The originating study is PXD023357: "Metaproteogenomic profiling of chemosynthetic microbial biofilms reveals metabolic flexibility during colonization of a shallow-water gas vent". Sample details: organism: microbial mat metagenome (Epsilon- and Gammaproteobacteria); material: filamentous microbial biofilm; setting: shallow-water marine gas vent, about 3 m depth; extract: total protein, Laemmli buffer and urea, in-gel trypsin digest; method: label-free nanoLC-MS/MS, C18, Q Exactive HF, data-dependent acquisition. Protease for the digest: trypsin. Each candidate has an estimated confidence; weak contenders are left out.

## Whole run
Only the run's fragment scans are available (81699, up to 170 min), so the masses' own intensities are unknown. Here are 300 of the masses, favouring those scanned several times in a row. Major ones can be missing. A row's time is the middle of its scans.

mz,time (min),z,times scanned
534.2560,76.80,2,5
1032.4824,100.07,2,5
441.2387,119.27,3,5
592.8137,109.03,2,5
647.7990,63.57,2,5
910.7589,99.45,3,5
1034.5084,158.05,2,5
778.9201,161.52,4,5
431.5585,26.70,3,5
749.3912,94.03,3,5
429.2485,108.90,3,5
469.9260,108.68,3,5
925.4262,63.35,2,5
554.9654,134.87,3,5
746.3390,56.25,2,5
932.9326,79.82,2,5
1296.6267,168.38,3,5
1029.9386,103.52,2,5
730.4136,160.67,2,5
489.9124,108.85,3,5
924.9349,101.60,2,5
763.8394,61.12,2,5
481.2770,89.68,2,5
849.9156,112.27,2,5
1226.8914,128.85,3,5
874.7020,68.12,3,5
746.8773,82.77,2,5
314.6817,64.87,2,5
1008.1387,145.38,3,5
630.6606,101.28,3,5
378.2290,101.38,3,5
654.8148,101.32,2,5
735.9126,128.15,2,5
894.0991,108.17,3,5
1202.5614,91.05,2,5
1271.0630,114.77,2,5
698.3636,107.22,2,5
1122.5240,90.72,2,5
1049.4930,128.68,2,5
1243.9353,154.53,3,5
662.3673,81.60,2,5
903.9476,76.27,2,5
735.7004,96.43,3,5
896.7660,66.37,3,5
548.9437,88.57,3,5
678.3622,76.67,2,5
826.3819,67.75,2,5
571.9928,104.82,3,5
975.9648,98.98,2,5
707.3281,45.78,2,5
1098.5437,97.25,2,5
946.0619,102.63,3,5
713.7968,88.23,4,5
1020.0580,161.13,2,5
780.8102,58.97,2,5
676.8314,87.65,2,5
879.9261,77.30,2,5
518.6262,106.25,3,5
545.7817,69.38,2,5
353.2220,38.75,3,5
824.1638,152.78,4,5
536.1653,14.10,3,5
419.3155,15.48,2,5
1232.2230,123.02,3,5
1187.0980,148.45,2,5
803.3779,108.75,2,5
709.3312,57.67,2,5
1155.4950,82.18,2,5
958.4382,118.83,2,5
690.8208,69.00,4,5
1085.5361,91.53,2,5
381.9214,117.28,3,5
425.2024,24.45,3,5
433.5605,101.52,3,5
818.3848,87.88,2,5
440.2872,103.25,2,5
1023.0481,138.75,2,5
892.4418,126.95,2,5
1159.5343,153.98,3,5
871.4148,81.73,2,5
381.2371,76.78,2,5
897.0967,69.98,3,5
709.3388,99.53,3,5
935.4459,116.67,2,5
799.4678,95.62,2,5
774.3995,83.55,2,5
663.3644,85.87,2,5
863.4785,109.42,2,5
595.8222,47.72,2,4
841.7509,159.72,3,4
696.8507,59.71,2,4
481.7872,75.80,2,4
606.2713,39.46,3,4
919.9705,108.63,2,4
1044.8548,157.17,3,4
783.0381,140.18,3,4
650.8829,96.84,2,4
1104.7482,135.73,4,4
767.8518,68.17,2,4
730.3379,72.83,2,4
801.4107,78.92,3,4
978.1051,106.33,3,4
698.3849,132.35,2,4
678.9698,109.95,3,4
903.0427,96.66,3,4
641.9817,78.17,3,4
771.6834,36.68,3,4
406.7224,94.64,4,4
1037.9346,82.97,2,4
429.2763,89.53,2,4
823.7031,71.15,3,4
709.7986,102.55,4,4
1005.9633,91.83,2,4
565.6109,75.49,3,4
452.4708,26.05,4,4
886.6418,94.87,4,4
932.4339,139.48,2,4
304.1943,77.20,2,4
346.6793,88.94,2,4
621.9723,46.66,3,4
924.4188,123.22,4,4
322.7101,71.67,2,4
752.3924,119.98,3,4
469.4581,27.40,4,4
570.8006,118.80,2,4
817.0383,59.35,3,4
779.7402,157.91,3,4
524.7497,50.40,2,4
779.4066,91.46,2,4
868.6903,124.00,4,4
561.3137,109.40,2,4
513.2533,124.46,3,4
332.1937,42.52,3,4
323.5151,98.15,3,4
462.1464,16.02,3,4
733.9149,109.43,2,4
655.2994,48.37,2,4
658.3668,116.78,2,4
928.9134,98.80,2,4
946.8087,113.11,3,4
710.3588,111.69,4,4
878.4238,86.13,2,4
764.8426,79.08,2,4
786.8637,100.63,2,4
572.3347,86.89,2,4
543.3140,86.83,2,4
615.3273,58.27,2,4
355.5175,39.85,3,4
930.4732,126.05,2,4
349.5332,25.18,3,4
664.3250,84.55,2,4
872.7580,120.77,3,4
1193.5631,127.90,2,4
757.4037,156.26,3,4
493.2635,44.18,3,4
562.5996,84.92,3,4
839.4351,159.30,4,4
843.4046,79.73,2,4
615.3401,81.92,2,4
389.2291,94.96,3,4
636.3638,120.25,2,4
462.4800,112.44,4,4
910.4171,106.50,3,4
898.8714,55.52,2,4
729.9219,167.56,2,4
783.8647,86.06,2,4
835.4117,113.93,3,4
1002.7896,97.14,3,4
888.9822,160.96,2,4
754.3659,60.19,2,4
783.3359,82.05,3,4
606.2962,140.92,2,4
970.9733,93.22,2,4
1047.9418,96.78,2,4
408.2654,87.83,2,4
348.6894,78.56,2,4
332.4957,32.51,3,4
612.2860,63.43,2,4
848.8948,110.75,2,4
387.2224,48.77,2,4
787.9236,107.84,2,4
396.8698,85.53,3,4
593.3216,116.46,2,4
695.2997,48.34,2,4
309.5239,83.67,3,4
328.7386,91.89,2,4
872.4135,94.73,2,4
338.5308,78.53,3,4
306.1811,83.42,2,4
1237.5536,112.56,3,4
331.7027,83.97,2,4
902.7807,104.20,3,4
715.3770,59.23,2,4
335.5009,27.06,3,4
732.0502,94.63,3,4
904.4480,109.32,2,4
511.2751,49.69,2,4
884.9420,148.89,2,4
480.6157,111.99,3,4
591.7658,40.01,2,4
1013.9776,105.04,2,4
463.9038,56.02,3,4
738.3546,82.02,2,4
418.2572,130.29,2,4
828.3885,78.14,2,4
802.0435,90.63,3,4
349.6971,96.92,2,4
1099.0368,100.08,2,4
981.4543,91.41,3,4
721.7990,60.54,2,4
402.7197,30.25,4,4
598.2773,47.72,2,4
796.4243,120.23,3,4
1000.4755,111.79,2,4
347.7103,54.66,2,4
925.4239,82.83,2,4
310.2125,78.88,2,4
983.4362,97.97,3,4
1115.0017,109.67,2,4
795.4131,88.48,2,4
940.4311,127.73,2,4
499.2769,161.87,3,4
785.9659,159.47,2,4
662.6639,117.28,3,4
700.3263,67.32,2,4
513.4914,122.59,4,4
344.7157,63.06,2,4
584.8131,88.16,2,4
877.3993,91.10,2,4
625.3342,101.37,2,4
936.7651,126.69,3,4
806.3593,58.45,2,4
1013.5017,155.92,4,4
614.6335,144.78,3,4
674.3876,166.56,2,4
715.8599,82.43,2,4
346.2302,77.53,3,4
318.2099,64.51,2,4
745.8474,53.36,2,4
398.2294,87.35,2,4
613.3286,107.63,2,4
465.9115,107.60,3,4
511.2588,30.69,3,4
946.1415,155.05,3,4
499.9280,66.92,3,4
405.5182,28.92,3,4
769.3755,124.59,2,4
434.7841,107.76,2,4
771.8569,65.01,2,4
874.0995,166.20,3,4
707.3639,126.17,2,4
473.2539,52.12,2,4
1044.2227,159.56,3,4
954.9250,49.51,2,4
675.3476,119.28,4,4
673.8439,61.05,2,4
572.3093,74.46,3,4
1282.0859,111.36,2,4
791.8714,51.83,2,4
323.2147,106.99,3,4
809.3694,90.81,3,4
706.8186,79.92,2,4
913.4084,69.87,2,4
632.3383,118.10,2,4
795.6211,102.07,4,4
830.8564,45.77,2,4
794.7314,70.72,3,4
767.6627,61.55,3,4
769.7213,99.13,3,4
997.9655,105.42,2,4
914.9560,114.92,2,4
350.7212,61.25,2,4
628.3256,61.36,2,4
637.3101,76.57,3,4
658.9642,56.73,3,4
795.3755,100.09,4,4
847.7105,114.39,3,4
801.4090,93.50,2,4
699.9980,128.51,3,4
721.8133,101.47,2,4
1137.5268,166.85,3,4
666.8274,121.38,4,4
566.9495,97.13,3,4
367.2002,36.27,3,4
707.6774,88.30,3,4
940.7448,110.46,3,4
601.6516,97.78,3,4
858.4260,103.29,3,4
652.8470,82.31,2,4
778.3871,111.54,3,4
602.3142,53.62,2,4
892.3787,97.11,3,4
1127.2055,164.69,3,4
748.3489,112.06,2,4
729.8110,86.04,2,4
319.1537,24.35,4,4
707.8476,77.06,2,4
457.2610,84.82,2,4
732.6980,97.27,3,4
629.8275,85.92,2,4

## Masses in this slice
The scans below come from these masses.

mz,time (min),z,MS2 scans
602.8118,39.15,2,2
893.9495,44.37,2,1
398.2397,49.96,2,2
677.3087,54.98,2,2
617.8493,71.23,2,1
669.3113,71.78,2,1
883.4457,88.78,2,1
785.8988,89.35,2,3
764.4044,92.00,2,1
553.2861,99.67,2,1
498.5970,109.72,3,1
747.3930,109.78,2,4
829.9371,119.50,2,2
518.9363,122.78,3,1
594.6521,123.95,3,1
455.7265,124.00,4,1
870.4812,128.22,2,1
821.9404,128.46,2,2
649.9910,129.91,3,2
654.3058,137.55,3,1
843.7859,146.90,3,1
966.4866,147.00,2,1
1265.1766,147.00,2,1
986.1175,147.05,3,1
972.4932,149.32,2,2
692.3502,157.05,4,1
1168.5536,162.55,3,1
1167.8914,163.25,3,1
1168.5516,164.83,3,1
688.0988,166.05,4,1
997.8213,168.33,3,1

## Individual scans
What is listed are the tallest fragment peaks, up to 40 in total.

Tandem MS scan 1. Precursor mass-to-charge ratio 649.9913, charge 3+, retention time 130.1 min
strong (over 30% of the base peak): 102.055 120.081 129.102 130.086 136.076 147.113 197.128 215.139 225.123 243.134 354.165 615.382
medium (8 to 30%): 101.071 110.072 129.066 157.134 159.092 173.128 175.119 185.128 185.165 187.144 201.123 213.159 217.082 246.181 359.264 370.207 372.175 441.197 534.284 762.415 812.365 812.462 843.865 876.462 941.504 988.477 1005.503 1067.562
Plausible peptides: {"EIELEDTLENM[Oxidation]GAQLVK": 0.99}
Ion assignments: 101.07 [imm Q] | 102.06 [a1] | 129.07 [int. GA] | 129.10 [y1-H2O] | 130.09 [y1-NH3] | 147.11 [y1] | 185.17 [int. LV-CO] | 213.16 [int. LV] | 215.14 [a2] | 217.08 [int. DT] | 225.12 [b2-H2O] | 243.13 [b2] | 246.18 [y2] | 354.17 [b3-H2O] | 359.26 [y3] | 370.21 [int. GAQL] | 372.18 [b3] | 615.38 [y6] | 762.42 [y7] | 812.37 [b7-H2O] | 812.46 [y8-CH4SO] | 876.46 [y8] | 941.50 [y9-CH4SO] | 988.48 [y9-NH3] | 1005.50 [y9]

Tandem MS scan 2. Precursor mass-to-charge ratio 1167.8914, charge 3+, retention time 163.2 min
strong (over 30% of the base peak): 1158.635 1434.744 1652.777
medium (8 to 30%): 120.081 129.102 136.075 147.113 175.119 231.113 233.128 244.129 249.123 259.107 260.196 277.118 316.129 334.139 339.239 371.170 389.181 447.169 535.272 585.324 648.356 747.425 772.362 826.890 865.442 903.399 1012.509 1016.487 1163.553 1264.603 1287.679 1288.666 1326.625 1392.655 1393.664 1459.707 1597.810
Plausible peptides: {"EFGMSALM[Oxidation]NGVALHGGFIPYGATFLMFSEYAR with an M+1 precursor": 0.85, "other": 0.15}
Ion assignments: 120.08 [imm F] | 136.08 [imm Y] | 175.12 [y1] | 249.12 [a2] | 259.11 [b2-H2O] | 277.12 [b2] | 316.13 [b3-H2O] | 334.14 [b3] | 389.18 [int. PYGA] | 447.17 [b4-H2O] | 772.36 [y6] | 826.89 [y14++] | 903.40 [y7] | 1016.49 [y8] | 1163.55 [y9] | 1264.60 [y10] | 1392.66 [y12] | 1393.66 [y12 isotope] | 1652.78 [y14]

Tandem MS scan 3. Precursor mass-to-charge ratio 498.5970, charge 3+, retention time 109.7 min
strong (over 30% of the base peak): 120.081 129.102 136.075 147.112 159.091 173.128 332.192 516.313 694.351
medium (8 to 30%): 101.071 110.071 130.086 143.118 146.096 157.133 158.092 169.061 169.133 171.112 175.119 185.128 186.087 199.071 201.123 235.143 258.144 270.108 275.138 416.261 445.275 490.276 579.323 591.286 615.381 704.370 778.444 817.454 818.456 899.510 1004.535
Plausible peptides: {"GQGVTC[Carbamidomethyl]IYVAIGQK": 0.99}
Ion assignments: 101.07 [imm Q] | 129.10 [y1-H2O] | 130.09 [y1-NH3] | 136.08 [imm Y] | 147.11 [y1] | 158.09 [a2] | 169.06 [b2-NH3] | 186.09 [b2] | 258.14 [y2-NH3] | 332.19 [y3] | 445.28 [y4] | 516.31 [y5] | 615.38 [y6] | 778.44 [y7]

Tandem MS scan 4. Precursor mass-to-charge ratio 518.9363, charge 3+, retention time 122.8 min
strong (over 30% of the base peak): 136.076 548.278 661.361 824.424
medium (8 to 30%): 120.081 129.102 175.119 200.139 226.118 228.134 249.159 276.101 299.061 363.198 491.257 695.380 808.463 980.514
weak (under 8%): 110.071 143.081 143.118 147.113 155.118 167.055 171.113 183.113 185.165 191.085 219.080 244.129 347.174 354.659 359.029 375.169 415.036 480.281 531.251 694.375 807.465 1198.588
Plausible peptides: {"GSVISMGVYIGQSTR": 0.99}
Ion assignments: 136.08 [imm Y] | 143.12 [int. IG-CO] | 171.11 [int. IG] | 175.12 [y1] | 191.09 [int. SM-CO] | 219.08 [int. SM] | 226.12 [b3-H2O] | 244.13 [b3] | 276.10 [int. SMG] | 363.20 [y3] | 375.17 [int. SMGV] | 491.26 [y4] | 531.25 [y5-NH3] | 548.28 [y5] | 661.36 [y6] | 824.42 [y7] | 980.51 [y9] | 1198.59 [y11]

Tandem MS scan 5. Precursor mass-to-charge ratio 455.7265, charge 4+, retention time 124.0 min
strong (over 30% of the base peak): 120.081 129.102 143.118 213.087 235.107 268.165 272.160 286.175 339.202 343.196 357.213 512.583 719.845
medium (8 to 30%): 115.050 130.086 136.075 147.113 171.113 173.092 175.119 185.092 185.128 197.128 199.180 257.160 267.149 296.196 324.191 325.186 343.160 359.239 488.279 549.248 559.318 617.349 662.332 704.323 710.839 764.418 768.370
Plausible peptides: no peptide assigned

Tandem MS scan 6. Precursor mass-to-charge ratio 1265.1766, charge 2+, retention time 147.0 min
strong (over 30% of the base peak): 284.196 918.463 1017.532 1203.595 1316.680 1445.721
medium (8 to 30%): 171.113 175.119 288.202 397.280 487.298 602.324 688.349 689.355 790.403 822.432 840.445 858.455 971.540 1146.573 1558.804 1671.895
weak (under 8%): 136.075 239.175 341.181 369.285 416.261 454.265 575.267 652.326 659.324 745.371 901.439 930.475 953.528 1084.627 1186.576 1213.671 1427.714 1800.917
Plausible peptides: {"VAILSTGSELLELGEVQTSDAQIR": 0.99}
Ion assignments: 171.11 [b2] | 175.12 [y1] | 284.20 [b3] | 288.20 [y2] | 369.29 [a4] | 397.28 [b4] | 416.26 [y3] | 487.30 [y4] | 602.32 [y5] | 689.36 [y6] | 790.40 [y7] | 840.45 [b9-H2O] | 858.46 [b9] | 901.44 [y8-NH3] | 918.46 [y8] | 953.53 [b10-H2O] | 971.54 [b10] | 1017.53 [y9] | 1084.63 [b11] | 1146.57 [y10] | 1186.58 [y11-NH3] | 1203.60 [y11] | 1213.67 [b12] | 1316.68 [y12] | 1427.71 [y13-H2O] | 1445.72 [y13] | 1558.80 [y14] | 1671.90 [y15] | 1800.92 [y16]

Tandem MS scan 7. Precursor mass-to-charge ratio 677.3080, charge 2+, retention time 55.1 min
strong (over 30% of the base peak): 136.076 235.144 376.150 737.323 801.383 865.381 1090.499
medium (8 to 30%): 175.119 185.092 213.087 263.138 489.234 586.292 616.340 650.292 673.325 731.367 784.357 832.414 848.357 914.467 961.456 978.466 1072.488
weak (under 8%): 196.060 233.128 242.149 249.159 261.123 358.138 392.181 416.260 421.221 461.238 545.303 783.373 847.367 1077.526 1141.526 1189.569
Plausible peptides: {"DPYLQSGGDM[Oxidation]VR": 0.99}
Ion assignments: 136.08 [imm Y] | 175.12 [y1] | 185.09 [a2] | 213.09 [b2] | 233.13 [int. PY-CO] | 242.15 [int. LQ] | 261.12 [int. PY] | 358.14 [b3-H2O] | 376.15 [b3] | 421.22 [y3] | 461.24 [a4] | 489.23 [b4] | 586.29 [y6-CH4SO] | 650.29 [y6] | 673.33 [y7-CH4SO] | 737.32 [y7] | 801.38 [y8-CH4SO] | 847.37 [y8-H2O] | 848.36 [y8-NH3] | 865.38 [y8] | 914.47 [y9-CH4SO] | 978.47 [y9] | 1077.53 [y10-CH4SO] | 1141.53 [y10]

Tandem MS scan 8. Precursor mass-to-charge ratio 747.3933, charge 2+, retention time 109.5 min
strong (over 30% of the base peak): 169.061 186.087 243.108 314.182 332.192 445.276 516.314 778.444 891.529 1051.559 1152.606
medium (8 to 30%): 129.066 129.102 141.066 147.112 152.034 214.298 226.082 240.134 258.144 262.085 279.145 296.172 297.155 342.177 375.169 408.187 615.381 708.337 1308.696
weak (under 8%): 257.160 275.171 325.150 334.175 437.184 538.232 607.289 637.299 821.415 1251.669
Same neutral mass as scan 3, in a different charge state and at about the same time. The peaks in common include scan 3's b2, y1, y3, y4, y5, y6 and y7.
Plausible peptides: {"GQGVTC[Carbamidomethyl]IYVAIGQK": 0.99}
Ion assignments: 129.10 [y1-H2O] | 147.11 [y1] | 169.06 [b2-NH3] | 186.09 [b2] | 226.08 [b3-NH3] | 243.11 [b3] | 257.16 [y2-H2O] | 258.14 [y2-NH3] | 262.09 [int. TC[Carbamidomethyl]] | 275.17 [y2] | 314.18 [y3-H2O] | 325.15 [b4-NH3] | 332.19 [y3] | 334.18 [int. YVA] | 342.18 [b4] | 375.17 [int. TC[Carbamidomethyl]I] | 437.18 [int. C[Carbamidomethyl]IY] | 445.28 [y4] | 516.31 [y5] | 538.23 [int. TC[Carbamidomethyl]IY] | 615.38 [y6] | 778.44 [y7] | 891.53 [y8] | 1051.56 [y9] | 1152.61 [y10] | 1251.67 [y11] | 1308.70 [y12]

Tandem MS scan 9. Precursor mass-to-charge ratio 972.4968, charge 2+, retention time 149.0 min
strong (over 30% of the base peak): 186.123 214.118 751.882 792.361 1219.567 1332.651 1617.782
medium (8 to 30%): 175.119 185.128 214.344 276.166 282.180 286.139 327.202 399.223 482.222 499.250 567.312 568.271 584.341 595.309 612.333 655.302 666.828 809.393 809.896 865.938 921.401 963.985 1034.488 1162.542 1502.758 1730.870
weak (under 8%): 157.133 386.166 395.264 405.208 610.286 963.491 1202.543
Plausible peptides: {"NIETIGDIYEDLSLYGK with an M+1 precursor": 0.60, "other": 0.40}
Ion assignments: 186.12 [y2-H2O] | 567.31 [y5] | 963.49 [precursor-NH3++] | 963.99 [precursor-NH3++ isotope]

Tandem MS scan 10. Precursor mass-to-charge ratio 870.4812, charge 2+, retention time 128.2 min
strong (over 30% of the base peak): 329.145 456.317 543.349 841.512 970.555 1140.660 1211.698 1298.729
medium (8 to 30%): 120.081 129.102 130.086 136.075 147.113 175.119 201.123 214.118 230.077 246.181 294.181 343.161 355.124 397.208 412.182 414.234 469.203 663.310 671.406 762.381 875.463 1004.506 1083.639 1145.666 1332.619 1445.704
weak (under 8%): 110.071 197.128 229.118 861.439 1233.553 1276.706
Plausible peptides: no peptide assigned

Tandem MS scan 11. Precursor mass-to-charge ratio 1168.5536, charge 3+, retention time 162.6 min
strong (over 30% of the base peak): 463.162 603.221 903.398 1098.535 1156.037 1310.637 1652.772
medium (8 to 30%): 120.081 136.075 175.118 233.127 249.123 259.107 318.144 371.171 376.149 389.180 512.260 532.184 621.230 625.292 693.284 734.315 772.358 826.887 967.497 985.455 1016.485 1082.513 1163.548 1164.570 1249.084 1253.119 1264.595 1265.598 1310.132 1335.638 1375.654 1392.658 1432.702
Plausible peptides: {"EFGM[Oxidation]SALMN[Deamidated]GVALHGGFIPYGATFLMFSEYAR with an M+2 precursor": 0.90}
Ion assignments: 120.08 [imm F] | 136.08 [imm Y] | 175.12 [y1] | 249.12 [a2] | 259.11 [b2-H2O] | 318.14 [int. PYG] | 389.18 [int. PYGA] | 463.16 [b4-H2O] | 621.23 [b6-H2O] | 625.29 [y5] | 734.32 [b7-H2O] | 772.36 [y6] | 826.89 [y14++] | 903.40 [y7] | 1016.49 [y8] | 1082.51 [y19++] | 1163.55 [y9] | 1264.60 [y10] | 1265.60 [y10 isotope] | 1310.13 [y24++] | 1310.64 [y24++ isotope] | 1335.64 [y11] | 1375.65 [y25++] | 1392.66 [y12] | 1652.77 [y14]

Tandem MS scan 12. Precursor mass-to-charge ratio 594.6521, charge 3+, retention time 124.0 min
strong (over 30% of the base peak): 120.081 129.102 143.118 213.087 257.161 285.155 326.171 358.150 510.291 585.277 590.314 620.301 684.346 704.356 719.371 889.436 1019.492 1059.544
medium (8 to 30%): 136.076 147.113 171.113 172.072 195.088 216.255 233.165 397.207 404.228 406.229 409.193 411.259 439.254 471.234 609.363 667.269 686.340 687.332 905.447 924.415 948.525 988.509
Plausible peptides: {"GGGIPDLIAVGQNPSGTTK": 0.99}
Ion assignments: 129.10 [y1-H2O] | 147.11 [y1] | 172.07 [b3] | 257.16 [a4] | 285.16 [b4] | 326.17 [int. IPD] | 406.23 [y4] | 439.25 [int. IPDL] | 510.29 [int. PDLIA] | 590.31 [y6] | 609.36 [int. PDLIAV] | 686.34 [y7-H2O] | 687.33 [y7-NH3] | 704.36 [y7] | 889.44 [y9] | 988.51 [y10] | 1059.54 [y11]
Probable second peptide in the scan: GHYLNVTAGTVEEMMK/3 at m/z 593.95, with 195.09 [b2] | 358.15 [b3] | 409.19 [y3] | 471.23 [b4] | 585.28 [b5] | 684.35 [b6] | 924.42 [y8]

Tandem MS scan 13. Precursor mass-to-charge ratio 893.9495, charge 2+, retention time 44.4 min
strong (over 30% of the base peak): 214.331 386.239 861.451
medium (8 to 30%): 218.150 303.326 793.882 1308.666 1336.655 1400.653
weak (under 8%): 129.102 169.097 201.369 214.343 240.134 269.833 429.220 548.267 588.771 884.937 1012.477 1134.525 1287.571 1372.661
Plausible peptides: {"TGRNPQTGAEM[Oxidation]QIPAAK with an M+1 precursor": 0.90}
Ion assignments: 129.10 [y1-H2O] | 169.10 [int. PA] | 218.15 [y2] | 240.13 [int. PAA] | 386.24 [y4] | 429.22 [b4] | 861.45 [precursor-CH4SO++] | 884.94 [precursor-NH3++] | 1012.48 [b10] | 1287.57 [b12] | 1336.66 [b13-CH4SO] | 1372.66 [a13] | 1400.65 [b13]

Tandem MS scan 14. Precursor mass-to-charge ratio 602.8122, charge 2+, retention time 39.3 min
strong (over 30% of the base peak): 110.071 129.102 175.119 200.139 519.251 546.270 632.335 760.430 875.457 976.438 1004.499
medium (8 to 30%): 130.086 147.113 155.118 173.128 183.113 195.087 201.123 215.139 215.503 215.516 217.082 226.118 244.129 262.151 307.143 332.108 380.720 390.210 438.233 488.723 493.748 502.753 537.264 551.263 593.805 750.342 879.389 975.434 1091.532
Plausible peptides: {"LSEDKLEQSR": 0.99}
Ion assignments: 173.13 [a2] | 175.12 [y1] | 183.11 [b2-H2O] | 201.12 [b2] | 217.08 [int. SE] | 244.13 [int. DK] | 262.15 [y2] | 332.11 [int. SED] | 380.72 [y6++] | 390.21 [y3] | 438.23 [y7++] | 493.75 [y8-H2O++] | 502.75 [y8++] | 519.25 [y4] | 537.26 [y9-H2O++] | 546.27 [y9++] | 593.81 [precursor-H2O++] | 632.34 [y5] | 760.43 [y6] | 875.46 [y7] | 1004.50 [y8] | 1091.53 [y9]

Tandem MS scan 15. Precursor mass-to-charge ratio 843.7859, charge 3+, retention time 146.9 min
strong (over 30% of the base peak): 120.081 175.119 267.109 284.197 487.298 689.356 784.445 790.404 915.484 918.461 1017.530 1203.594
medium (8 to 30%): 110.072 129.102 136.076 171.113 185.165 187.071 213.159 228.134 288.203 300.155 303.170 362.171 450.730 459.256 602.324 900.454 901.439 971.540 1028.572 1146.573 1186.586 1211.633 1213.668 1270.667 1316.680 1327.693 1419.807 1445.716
Same neutral mass as scan 6, at another charge and at about the same time. Shared peaks include scan 6's y6, y7, y8, y9, y10, y11, y12 and y13.
Plausible peptides: {"VAILSTGSELLELGEVQTSDAQIR": 0.99}
Ion assignments: 171.11 [b2] | 175.12 [y1] | 187.07 [int. GE] | 228.13 [int. VQ] | 284.20 [b3] | 288.20 [y2] | 300.16 [int. ELG] | 450.73 [y8-H2O++] | 487.30 [y4] | 602.32 [y5] | 689.36 [y6] | 790.40 [y7] | 900.45 [y8-H2O] | 901.44 [y8-NH3] | 918.46 [y8] | 971.54 [b10] | 1017.53 [y9] | 1146.57 [y10] | 1203.59 [y11] | 1213.67 [b12] | 1316.68 [y12] | 1445.72 [y13]

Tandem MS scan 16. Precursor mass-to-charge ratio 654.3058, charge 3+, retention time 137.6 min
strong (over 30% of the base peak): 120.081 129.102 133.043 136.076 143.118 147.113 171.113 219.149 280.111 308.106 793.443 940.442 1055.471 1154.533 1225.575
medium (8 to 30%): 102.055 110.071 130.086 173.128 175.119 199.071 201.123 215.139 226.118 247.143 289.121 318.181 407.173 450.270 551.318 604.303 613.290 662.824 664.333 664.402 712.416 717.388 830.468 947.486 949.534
Plausible peptides: {"ESLC[Carbamidomethyl]FVAVDFEEEMKK": 0.90}
Ion assignments: 102.06 [a1] | 120.08 [imm F] | 129.10 [y1-H2O] | 130.09 [y1-NH3] | 133.04 [imm C(cam)] | 147.11 [y1] | 199.07 [b2-H2O] | 318.18 [int. FVA] | 407.17 [int. C[Carbamidomethyl]FV] | 613.29 [y10++] | 662.82 [y11++] | 664.33 [y5] | 940.44 [y7] | 1055.47 [y8] | 1154.53 [y9] | 1225.58 [y10]

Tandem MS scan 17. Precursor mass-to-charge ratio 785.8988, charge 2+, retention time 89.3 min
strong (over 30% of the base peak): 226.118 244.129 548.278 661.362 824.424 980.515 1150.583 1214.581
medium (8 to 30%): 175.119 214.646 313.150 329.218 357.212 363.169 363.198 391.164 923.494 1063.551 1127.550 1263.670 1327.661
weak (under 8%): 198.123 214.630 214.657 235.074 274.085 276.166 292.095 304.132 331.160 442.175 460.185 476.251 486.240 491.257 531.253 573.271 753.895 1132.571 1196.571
Relative to scan 4, the neutral mass is about 16.00 Da heavier. The peaks in common include scan 4's b3, y1, y3, y4, y5, y6, y7 and y9. Moved by the same mass: that scan's y11 to 1214.58.
Plausible peptides: {"GSVISM[Oxidation]GVYIGQSTR": 0.99}
Ion assignments: 175.12 [y1] | 226.12 [b3-H2O] | 235.07 [int. SM[Oxidation]] | 244.13 [b3] | 274.09 [int. SM[Oxidation]G-H2O] | 276.17 [y2] | 292.10 [int. SM[Oxidation]G] | 304.13 [int. M[Oxidation]GV] | 329.22 [a4] | 357.21 [b4] | 363.20 [y3] | 391.16 [int. SM[Oxidation]GV] | 491.26 [y4] | 531.25 [y5-NH3] | 548.28 [y5] | 573.27 [b6-H2O] | 661.36 [y6] | 753.90 [precursor-CH4SO++] | 824.42 [y7] | 923.49 [y8] | 980.52 [y9] | 1063.55 [y10-CH4SO] | 1127.55 [y10] | 1150.58 [y11-CH4SO] | 1196.57 [y11-H2O] | 1214.58 [y11] | 1263.67 [y12-CH4SO] | 1327.66 [y12]

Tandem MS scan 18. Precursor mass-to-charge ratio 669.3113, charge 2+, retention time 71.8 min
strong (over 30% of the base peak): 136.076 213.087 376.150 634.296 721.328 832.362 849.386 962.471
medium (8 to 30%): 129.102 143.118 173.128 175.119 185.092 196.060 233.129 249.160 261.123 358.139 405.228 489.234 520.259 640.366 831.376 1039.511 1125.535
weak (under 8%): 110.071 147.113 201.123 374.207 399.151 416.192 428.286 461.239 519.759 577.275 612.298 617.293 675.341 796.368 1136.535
Against scan 7, this peptide measures about 15.99 Da lighter. Recurring here: that scan's b2, b3, b4 and y1. Moved by the same mass: scan 7's y3 to 405.23, y6 to 634.30, y7 to 721.33, y8 to 849.39, y9 to 962.47.
Plausible peptides: {"DPYLQSGGDMVR": 0.99}
Ion assignments: 136.08 [imm Y] | 175.12 [y1] | 185.09 [a2] | 213.09 [b2] | 233.13 [int. PY-CO] | 261.12 [int. PY] | 358.14 [b3-H2O] | 374.21 [int. PYL] | 376.15 [b3] | 405.23 [y3] | 416.19 [y8-H2O++] | 461.24 [a4] | 489.23 [b4] | 520.26 [y4] | 577.28 [y5] | 617.29 [b5] | 634.30 [y6] | 721.33 [y7] | 831.38 [y8-H2O] | 832.36 [y8-NH3] | 849.39 [y8] | 962.47 [y9] | 1125.54 [y10]

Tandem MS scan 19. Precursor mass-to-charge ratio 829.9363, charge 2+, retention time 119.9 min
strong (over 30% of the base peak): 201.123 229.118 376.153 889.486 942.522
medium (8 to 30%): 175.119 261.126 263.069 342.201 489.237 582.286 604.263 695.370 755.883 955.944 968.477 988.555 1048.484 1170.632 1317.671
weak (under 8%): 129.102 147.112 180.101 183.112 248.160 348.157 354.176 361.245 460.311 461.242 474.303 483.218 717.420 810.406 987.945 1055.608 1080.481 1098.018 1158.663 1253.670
Plausible peptides: {"DIIM[Oxidation]DIPQQEVITK": 0.99}
Ion assignments: 129.10 [y1-H2O] | 147.11 [y1] | 201.12 [a2] | 229.12 [b2] | 248.16 [y2] | 261.13 [int. IM[Oxidation]] | 263.07 [int. M[Oxidation]D] | 342.20 [b3] | 354.18 [int. PQQ] | 361.25 [y3] | 376.15 [int. IM[Oxidation]D] | 460.31 [y4] | 461.24 [a4] | 483.22 [int. PQQE] | 489.24 [b4] | 582.29 [int. PQQEV] | 604.26 [b5] | 695.37 [int. PQQEVI] | 942.52 [y8] | 1055.61 [y9] | 1170.63 [y10] | 1253.67 [y11-CH4SO] | 1317.67 [y11]

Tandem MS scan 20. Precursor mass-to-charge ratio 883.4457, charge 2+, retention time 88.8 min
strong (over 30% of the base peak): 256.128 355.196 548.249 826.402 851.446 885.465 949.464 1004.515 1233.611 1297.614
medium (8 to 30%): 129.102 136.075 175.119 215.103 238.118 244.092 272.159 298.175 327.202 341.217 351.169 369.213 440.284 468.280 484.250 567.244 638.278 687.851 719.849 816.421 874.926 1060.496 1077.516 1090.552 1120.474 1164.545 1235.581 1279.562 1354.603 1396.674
Plausible peptides: {"IPSAVGYQPTLASEM[Oxidation]GK with an M+1 precursor": 0.90}
Ion assignments: 129.10 [y1-H2O] | 136.08 [imm Y] | 238.12 [int. PSA-H2O] | 256.13 [int. PSA] | 272.16 [int. LAS] | 298.18 [b3] | 341.22 [a4] | 351.17 [y3] | 355.20 [int. PSAV] | 369.21 [b4] | 440.28 [a5] | 468.28 [b5] | 567.24 [y5] | 638.28 [y6] | 816.42 [b8] | 826.40 [y16++] | 885.47 [y9-CH4SO] | 949.46 [y9] | 1060.50 [y10-NH3] | 1077.52 [y10] | 1233.61 [y12-CH4SO] | 1297.61 [y12] | 1396.67 [y13]

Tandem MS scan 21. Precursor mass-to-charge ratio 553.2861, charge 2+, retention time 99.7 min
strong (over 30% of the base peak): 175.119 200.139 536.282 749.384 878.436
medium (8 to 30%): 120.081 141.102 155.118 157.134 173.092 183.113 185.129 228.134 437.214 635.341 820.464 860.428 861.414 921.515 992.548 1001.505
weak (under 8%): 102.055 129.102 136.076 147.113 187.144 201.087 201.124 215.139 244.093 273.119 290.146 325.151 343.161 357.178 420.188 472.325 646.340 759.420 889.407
Plausible peptides: {"NIENVVFDR": 0.99}
Ion assignments: 102.06 [imm E] | 120.08 [imm F] | 175.12 [y1] | 200.14 [a2] | 228.13 [b2] | 244.09 [int. EN] | 273.12 [y2-NH3] | 290.15 [y2] | 325.15 [int. ENV-H2O] | 343.16 [int. ENV] | 357.18 [b3] | 420.19 [y3-NH3] | 437.21 [y3] | 536.28 [y4] | 860.43 [y7-H2O] | 861.41 [y7-NH3] | 878.44 [y7]

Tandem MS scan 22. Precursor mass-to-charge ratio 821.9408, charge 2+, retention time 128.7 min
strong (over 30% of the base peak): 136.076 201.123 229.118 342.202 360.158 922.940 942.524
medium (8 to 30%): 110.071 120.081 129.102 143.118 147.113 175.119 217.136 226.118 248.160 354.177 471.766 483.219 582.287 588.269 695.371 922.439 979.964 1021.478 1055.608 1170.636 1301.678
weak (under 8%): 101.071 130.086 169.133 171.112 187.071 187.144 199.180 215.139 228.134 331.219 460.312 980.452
Against scan 19, the neutral mass is about 15.99 Da lighter. Shared peaks include that scan's b2, b3, y1, y2, y4, y8, y9 and y10. Shifted by that mass: that scan's b5 to 588.27, y11 to 1301.68.
Plausible peptides: {"DIIMDIPQQEVITK": 0.99}
Ion assignments: 101.07 [imm Q] | 129.10 [y1-H2O] | 130.09 [y1-NH3] | 147.11 [y1] | 187.14 [int. IT-CO] | 201.12 [a2] | 215.14 [int. IT] | 226.12 [int. PQ] | 229.12 [b2] | 248.16 [y2] | 342.20 [b3] | 354.18 [int. PQQ] | 360.16 [int. IMD] | 460.31 [y4] | 471.77 [y8++] | 483.22 [int. PQQE] | 582.29 [int. PQQEV] | 588.27 [b5] | 695.37 [int. PQQEVI] | 942.52 [y8] | 1055.61 [y9] | 1170.64 [y10] | 1301.68 [y11]

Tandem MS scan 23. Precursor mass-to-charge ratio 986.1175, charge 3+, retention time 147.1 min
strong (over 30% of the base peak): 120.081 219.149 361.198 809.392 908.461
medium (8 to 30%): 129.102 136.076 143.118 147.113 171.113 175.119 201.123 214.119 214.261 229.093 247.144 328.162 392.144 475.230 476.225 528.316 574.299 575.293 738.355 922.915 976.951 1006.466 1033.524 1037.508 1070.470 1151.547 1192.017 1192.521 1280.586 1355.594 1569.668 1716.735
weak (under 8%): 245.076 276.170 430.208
Plausible peptides: {"FVNNVDEFFKFC[Carbamidomethyl]EENEVAYVDWR": 0.99}
Ion assignments: 120.08 [imm F] | 136.08 [imm Y] | 143.12 [int. VA-CO] | 171.11 [int. VA] | 175.12 [y1] | 214.12 [int. VN] | 219.15 [a2] | 229.09 [int. NN] | 245.08 [int. DE] | 247.14 [b2] | 276.17 [int. FK] | 328.16 [int. VNN] | 361.20 [y2] | 392.14 [int. DEF] | 475.23 [b4] | 476.23 [y3] | 574.30 [b5] | 575.29 [y4] | 738.36 [y5] | 809.39 [y6] | 908.46 [y7] | 922.92 [y14++] | 1037.51 [y8] | 1151.55 [y9] | 1192.02 [y18++] | 1192.52 [y18++ isotope] | 1280.59 [y10] | 1355.59 [y21++] | 1569.67 [y12] | 1716.74 [y13]

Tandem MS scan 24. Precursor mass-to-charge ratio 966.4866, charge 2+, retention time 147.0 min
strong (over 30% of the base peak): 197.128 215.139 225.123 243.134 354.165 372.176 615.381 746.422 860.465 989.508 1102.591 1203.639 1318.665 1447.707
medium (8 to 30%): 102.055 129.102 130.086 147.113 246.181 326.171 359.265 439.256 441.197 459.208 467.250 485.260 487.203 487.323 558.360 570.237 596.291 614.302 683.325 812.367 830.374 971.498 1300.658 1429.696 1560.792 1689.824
Compared with scan 1, this peptide measures about 15.99 Da lighter. Shared peaks include that scan's b2, b3, y1, y2, y3 and y6. Moved by the same mass: scan 1's y7 to 746.42, y8 to 860.47, y9 to 989.51.
Plausible peptides: {"EIELEDTLENMGAQLVK": 0.99}
Ion assignments: 102.06 [a1] | 129.10 [y1-H2O] | 130.09 [y1-NH3] | 147.11 [y1] | 215.14 [a2] | 225.12 [b2-H2O] | 243.13 [b2] | 246.18 [y2] | 354.17 [b3-H2O] | 359.27 [y3] | 372.18 [b3] | 459.21 [int. LEDT] | 467.25 [b4-H2O] | 485.26 [b4] | 487.20 [int. ELED] | 487.32 [y4] | 558.36 [y5] | 596.29 [b5-H2O] | 614.30 [b5] | 615.38 [y6] | 746.42 [y7] | 812.37 [b7-H2O] | 830.37 [b7] | 860.47 [y8] | 971.50 [y9-H2O] | 989.51 [y9] | 1102.59 [y10] | 1203.64 [y11] | 1300.66 [y12-H2O] | 1318.67 [y12] | 1429.70 [y13-H2O] | 1447.71 [y13] | 1560.79 [y14] | 1689.82 [y15]

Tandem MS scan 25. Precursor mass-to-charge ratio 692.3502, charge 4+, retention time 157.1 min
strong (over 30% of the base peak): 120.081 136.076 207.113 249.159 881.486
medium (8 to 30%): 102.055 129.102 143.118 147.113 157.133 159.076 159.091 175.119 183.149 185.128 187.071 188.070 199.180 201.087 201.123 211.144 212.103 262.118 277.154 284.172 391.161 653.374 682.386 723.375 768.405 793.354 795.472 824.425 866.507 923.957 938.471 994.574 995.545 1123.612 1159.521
Plausible peptides: {"YLEYNM[Oxidation]VHGFSVELAEALAEVVHK with an M+2 precursor": 0.90}
Ion assignments: 102.06 [imm E] | 120.08 [imm F] | 129.10 [y1-H2O] | 136.08 [imm Y] | 147.11 [y1] | 157.13 [int. LA-CO] | 185.13 [int. LA] | 201.09 [int. AE] | 249.16 [a2] | 277.15 [b2] | 284.17 [y2] | 682.39 [y6] | 793.35 [b13++] | 795.47 [y7] | 866.51 [y8] | 995.55 [y9]

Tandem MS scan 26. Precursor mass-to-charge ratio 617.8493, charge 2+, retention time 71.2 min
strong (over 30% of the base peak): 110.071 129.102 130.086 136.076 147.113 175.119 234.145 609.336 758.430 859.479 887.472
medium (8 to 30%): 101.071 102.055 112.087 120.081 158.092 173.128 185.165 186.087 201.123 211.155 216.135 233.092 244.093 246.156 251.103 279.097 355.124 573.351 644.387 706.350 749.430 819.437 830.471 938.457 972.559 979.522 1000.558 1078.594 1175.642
Plausible peptides: {"RVTEYGLQLR": 0.99}
Ion assignments: 101.07 [imm Q] | 102.06 [imm E] | 112.09 [imm R-NH3] | 136.08 [imm Y] | 158.09 [y1-NH3] | 175.12 [y1] | 609.34 [precursor-NH3++] | 706.35 [b6] | 749.43 [y6] | 819.44 [b7] | 979.52 [y8] | 1078.59 [y9]

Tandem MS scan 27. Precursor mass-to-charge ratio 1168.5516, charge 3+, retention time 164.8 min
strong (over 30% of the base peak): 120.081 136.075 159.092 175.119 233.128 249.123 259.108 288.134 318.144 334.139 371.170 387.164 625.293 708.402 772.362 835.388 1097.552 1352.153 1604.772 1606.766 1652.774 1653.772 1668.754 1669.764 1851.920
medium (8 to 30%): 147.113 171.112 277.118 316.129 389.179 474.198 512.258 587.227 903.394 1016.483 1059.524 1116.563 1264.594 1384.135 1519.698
Plausible peptides: {"EFGM[Oxidation]SALMN[Deamidated]GVALHGGFIPYGATFLMFSEYAR with an M+2 precursor": 0.75, "EFGMSALM[Oxidation]NGVALHGGFIPYGATFLMFSEYAR with an M+3 precursor": 0.10}
Ion assignments for the leading candidate: 120.08 [imm F] | 136.08 [imm Y] | 171.11 [int. VA] | 175.12 [y1] | 249.12 [a2] | 259.11 [b2-H2O] | 277.12 [b2] | 316.13 [b3-H2O] | 318.14 [int. PYG] | 334.14 [b3] | 389.18 [int. PYGA] | 625.29 [y5] | 772.36 [y6] | 903.39 [y7] | 1016.48 [y8] | 1264.59 [y10] | 1652.77 [y14] | 1653.77 [y14 isotope]

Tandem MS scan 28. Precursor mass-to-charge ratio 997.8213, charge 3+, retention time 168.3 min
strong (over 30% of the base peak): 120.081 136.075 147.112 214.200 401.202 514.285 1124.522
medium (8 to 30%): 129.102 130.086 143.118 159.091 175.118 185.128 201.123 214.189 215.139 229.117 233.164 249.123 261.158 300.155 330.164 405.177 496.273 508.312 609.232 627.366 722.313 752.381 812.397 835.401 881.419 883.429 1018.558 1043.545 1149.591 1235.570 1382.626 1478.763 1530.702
Plausible peptides: {"TDLALIN[Deamidated]GLC[Carbamidomethyl]YIIFEQGWEDETFIK with an M+2 precursor": 0.80, "TDLALINGLC[Carbamidomethyl]YIIFEQ[Deamidated]GWEDETFIK with an M+2 precursor": 0.10}
Ion assignments for the leading candidate: 120.08 [imm F] | 129.10 [y1-H2O] | 130.09 [y1-NH3] | 136.08 [imm Y] | 147.11 [y1] | 159.09 [imm W] | 185.13 [int. LA] | 201.12 [int. DL-CO] | 229.12 [int. DL] | 233.16 [int. IF-CO] | 249.12 [int. TF] | 261.16 [int. IF] | 300.16 [int. DLA] | 330.16 [b3] | 401.20 [b4] | 405.18 [int. FEQ] | 496.27 [b5-H2O] | 508.31 [y4] | 514.29 [b5] | 627.37 [b6] | 752.38 [y6] | 881.42 [y7] | 1124.52 [y9]

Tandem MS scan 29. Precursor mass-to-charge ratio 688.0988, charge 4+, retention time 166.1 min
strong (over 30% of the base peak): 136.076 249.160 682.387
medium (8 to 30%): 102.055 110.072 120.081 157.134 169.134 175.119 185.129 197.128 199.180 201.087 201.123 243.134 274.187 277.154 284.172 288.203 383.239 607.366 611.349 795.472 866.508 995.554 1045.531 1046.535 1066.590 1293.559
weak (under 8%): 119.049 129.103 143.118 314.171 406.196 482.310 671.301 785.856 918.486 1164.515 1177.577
Plausible peptides: {"YLEYNMVHGFSVELAEALAEVVHK with an M+1 precursor": 0.98}
Ion assignments: 102.06 [imm E] | 110.07 [imm H] | 120.08 [imm F] | 129.10 [y1-H2O] | 136.08 [imm Y] | 157.13 [int. LA-CO] | 185.13 [int. LA] | 201.09 [int. AE] | 243.13 [int. LE] | 249.16 [a2] | 277.15 [b2] | 284.17 [y2] | 314.17 [int. ELA] | 383.24 [y3] | 406.20 [b3] | 482.31 [y4] | 611.35 [y5] | 671.30 [b11++] | 682.39 [y6] | 795.47 [y7] | 866.51 [y8] | 918.49 [y17++] | 995.55 [y9] | 1066.59 [y10]

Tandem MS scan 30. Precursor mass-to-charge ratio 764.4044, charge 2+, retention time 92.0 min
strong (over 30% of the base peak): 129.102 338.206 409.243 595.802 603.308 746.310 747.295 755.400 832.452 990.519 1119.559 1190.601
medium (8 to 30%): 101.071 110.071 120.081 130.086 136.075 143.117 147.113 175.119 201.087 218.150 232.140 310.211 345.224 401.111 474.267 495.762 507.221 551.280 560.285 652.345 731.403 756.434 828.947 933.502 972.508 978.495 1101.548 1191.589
Plausible peptides: {"[Gln->pyro-Glu]-QLLAEGTTKEELGR": 0.95, "[Gln->pyro-Glu]-QLLAEGTTKEEIGR": 0.05}
These differ only by I and L, which have the same mass.
Ion assignments for the leading candidate: 101.07 [imm Q] | 175.12 [y1] | 201.09 [int. AE] | 232.14 [y2] | 310.21 [a3] | 338.21 [b3] | 345.22 [y3] | 409.24 [b4] | 474.27 [y4] | 495.76 [y9++] | 551.28 [y10-H2O++] | 560.29 [y10++] | 595.80 [y11++] | 603.31 [y5] | 652.35 [y12++] | 731.40 [y6] | 755.40 [precursor-H2O++] | 832.45 [y7] | 933.50 [y8] | 972.51 [y9-H2O] | 990.52 [y9] | 1101.55 [y10-H2O] | 1119.56 [y10] | 1190.60 [y11]

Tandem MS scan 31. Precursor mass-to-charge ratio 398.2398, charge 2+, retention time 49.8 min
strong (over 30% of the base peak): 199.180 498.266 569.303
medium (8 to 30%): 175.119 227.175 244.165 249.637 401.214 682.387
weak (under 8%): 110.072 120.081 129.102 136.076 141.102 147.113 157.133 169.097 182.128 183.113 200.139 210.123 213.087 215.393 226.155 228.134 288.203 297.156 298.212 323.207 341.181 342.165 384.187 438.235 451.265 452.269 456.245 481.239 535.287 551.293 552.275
Plausible peptides: {"IIAPPER": 0.80, "other": 0.20}
Ion assignments: 141.10 [int. AP-CO] | 169.10 [int. AP] | 175.12 [y1] | 199.18 [a2] | 227.18 [b2] | 249.64 [y4++] | 298.21 [b3] | 384.19 [y3-NH3] | 401.21 [y3] | 481.24 [y4-NH3] | 498.27 [y4] | 551.29 [y5-H2O] | 552.28 [y5-NH3] | 569.30 [y5] | 682.39 [y6]

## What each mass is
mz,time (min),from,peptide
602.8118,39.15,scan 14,LSEDKLEQSR
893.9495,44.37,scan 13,TGRNPQTGAEM[Oxidation]QIPAAK with an M+1 precursor
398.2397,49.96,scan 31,IIAPPER (uncertain)
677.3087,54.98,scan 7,DPYLQSGGDM[Oxidation]VR
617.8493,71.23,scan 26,RVTEYGLQLR
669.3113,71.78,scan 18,DPYLQSGGDMVR
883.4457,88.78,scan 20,IPSAVGYQPTLASEM[Oxidation]GK with an M+1 precursor
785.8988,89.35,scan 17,GSVISM[Oxidation]GVYIGQSTR
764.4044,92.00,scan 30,[Gln->pyro-Glu]-QLLAEGTTKEELGR
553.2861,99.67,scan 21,NIENVVFDR
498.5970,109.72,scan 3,GQGVTC[Carbamidomethyl]IYVAIGQK
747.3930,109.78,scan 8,GQGVTC[Carbamidomethyl]IYVAIGQK
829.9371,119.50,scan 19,DIIM[Oxidation]DIPQQEVITK
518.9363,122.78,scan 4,GSVISMGVYIGQSTR
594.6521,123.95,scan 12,GGGIPDLIAVGQNPSGTTK
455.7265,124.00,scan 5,not assigned
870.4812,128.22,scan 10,not assigned
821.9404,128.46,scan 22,DIIMDIPQQEVITK
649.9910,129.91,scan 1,EIELEDTLENM[Oxidation]GAQLVK
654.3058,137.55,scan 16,ESLC[Carbamidomethyl]FVAVDFEEEMKK
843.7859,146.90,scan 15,VAILSTGSELLELGEVQTSDAQIR
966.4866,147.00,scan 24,EIELEDTLENMGAQLVK
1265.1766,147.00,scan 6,VAILSTGSELLELGEVQTSDAQIR
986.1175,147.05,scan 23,FVNNVDEFFKFC[Carbamidomethyl]EENEVAYVDWR
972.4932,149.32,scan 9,NIETIGDIYEDLSLYGK with an M+1 precursor (uncertain)
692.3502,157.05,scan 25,YLEYNM[Oxidation]VHGFSVELAEALAEVVHK with an M+2 precursor
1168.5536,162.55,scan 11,EFGM[Oxidation]SALMN[Deamidated]GVALHGGFIPYGATFLMFSEYAR with an M+2 precursor
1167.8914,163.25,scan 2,EFGMSALM[Oxidation]NGVALHGGFIPYGATFLMFSEYAR with an M+1 precursor
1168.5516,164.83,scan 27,EFGM[Oxidation]SALMN[Deamidated]GVALHGGFIPYGATFLMFSEYAR with an M+2 precursor (modification uncertain)
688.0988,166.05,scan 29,YLEYNMVHGFSVELAEALAEVVHK with an M+1 precursor
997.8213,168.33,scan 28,TDLALIN[Deamidated]GLC[Carbamidomethyl]YIIFEQGWEDETFIK with an M+2 precursor (uncertain)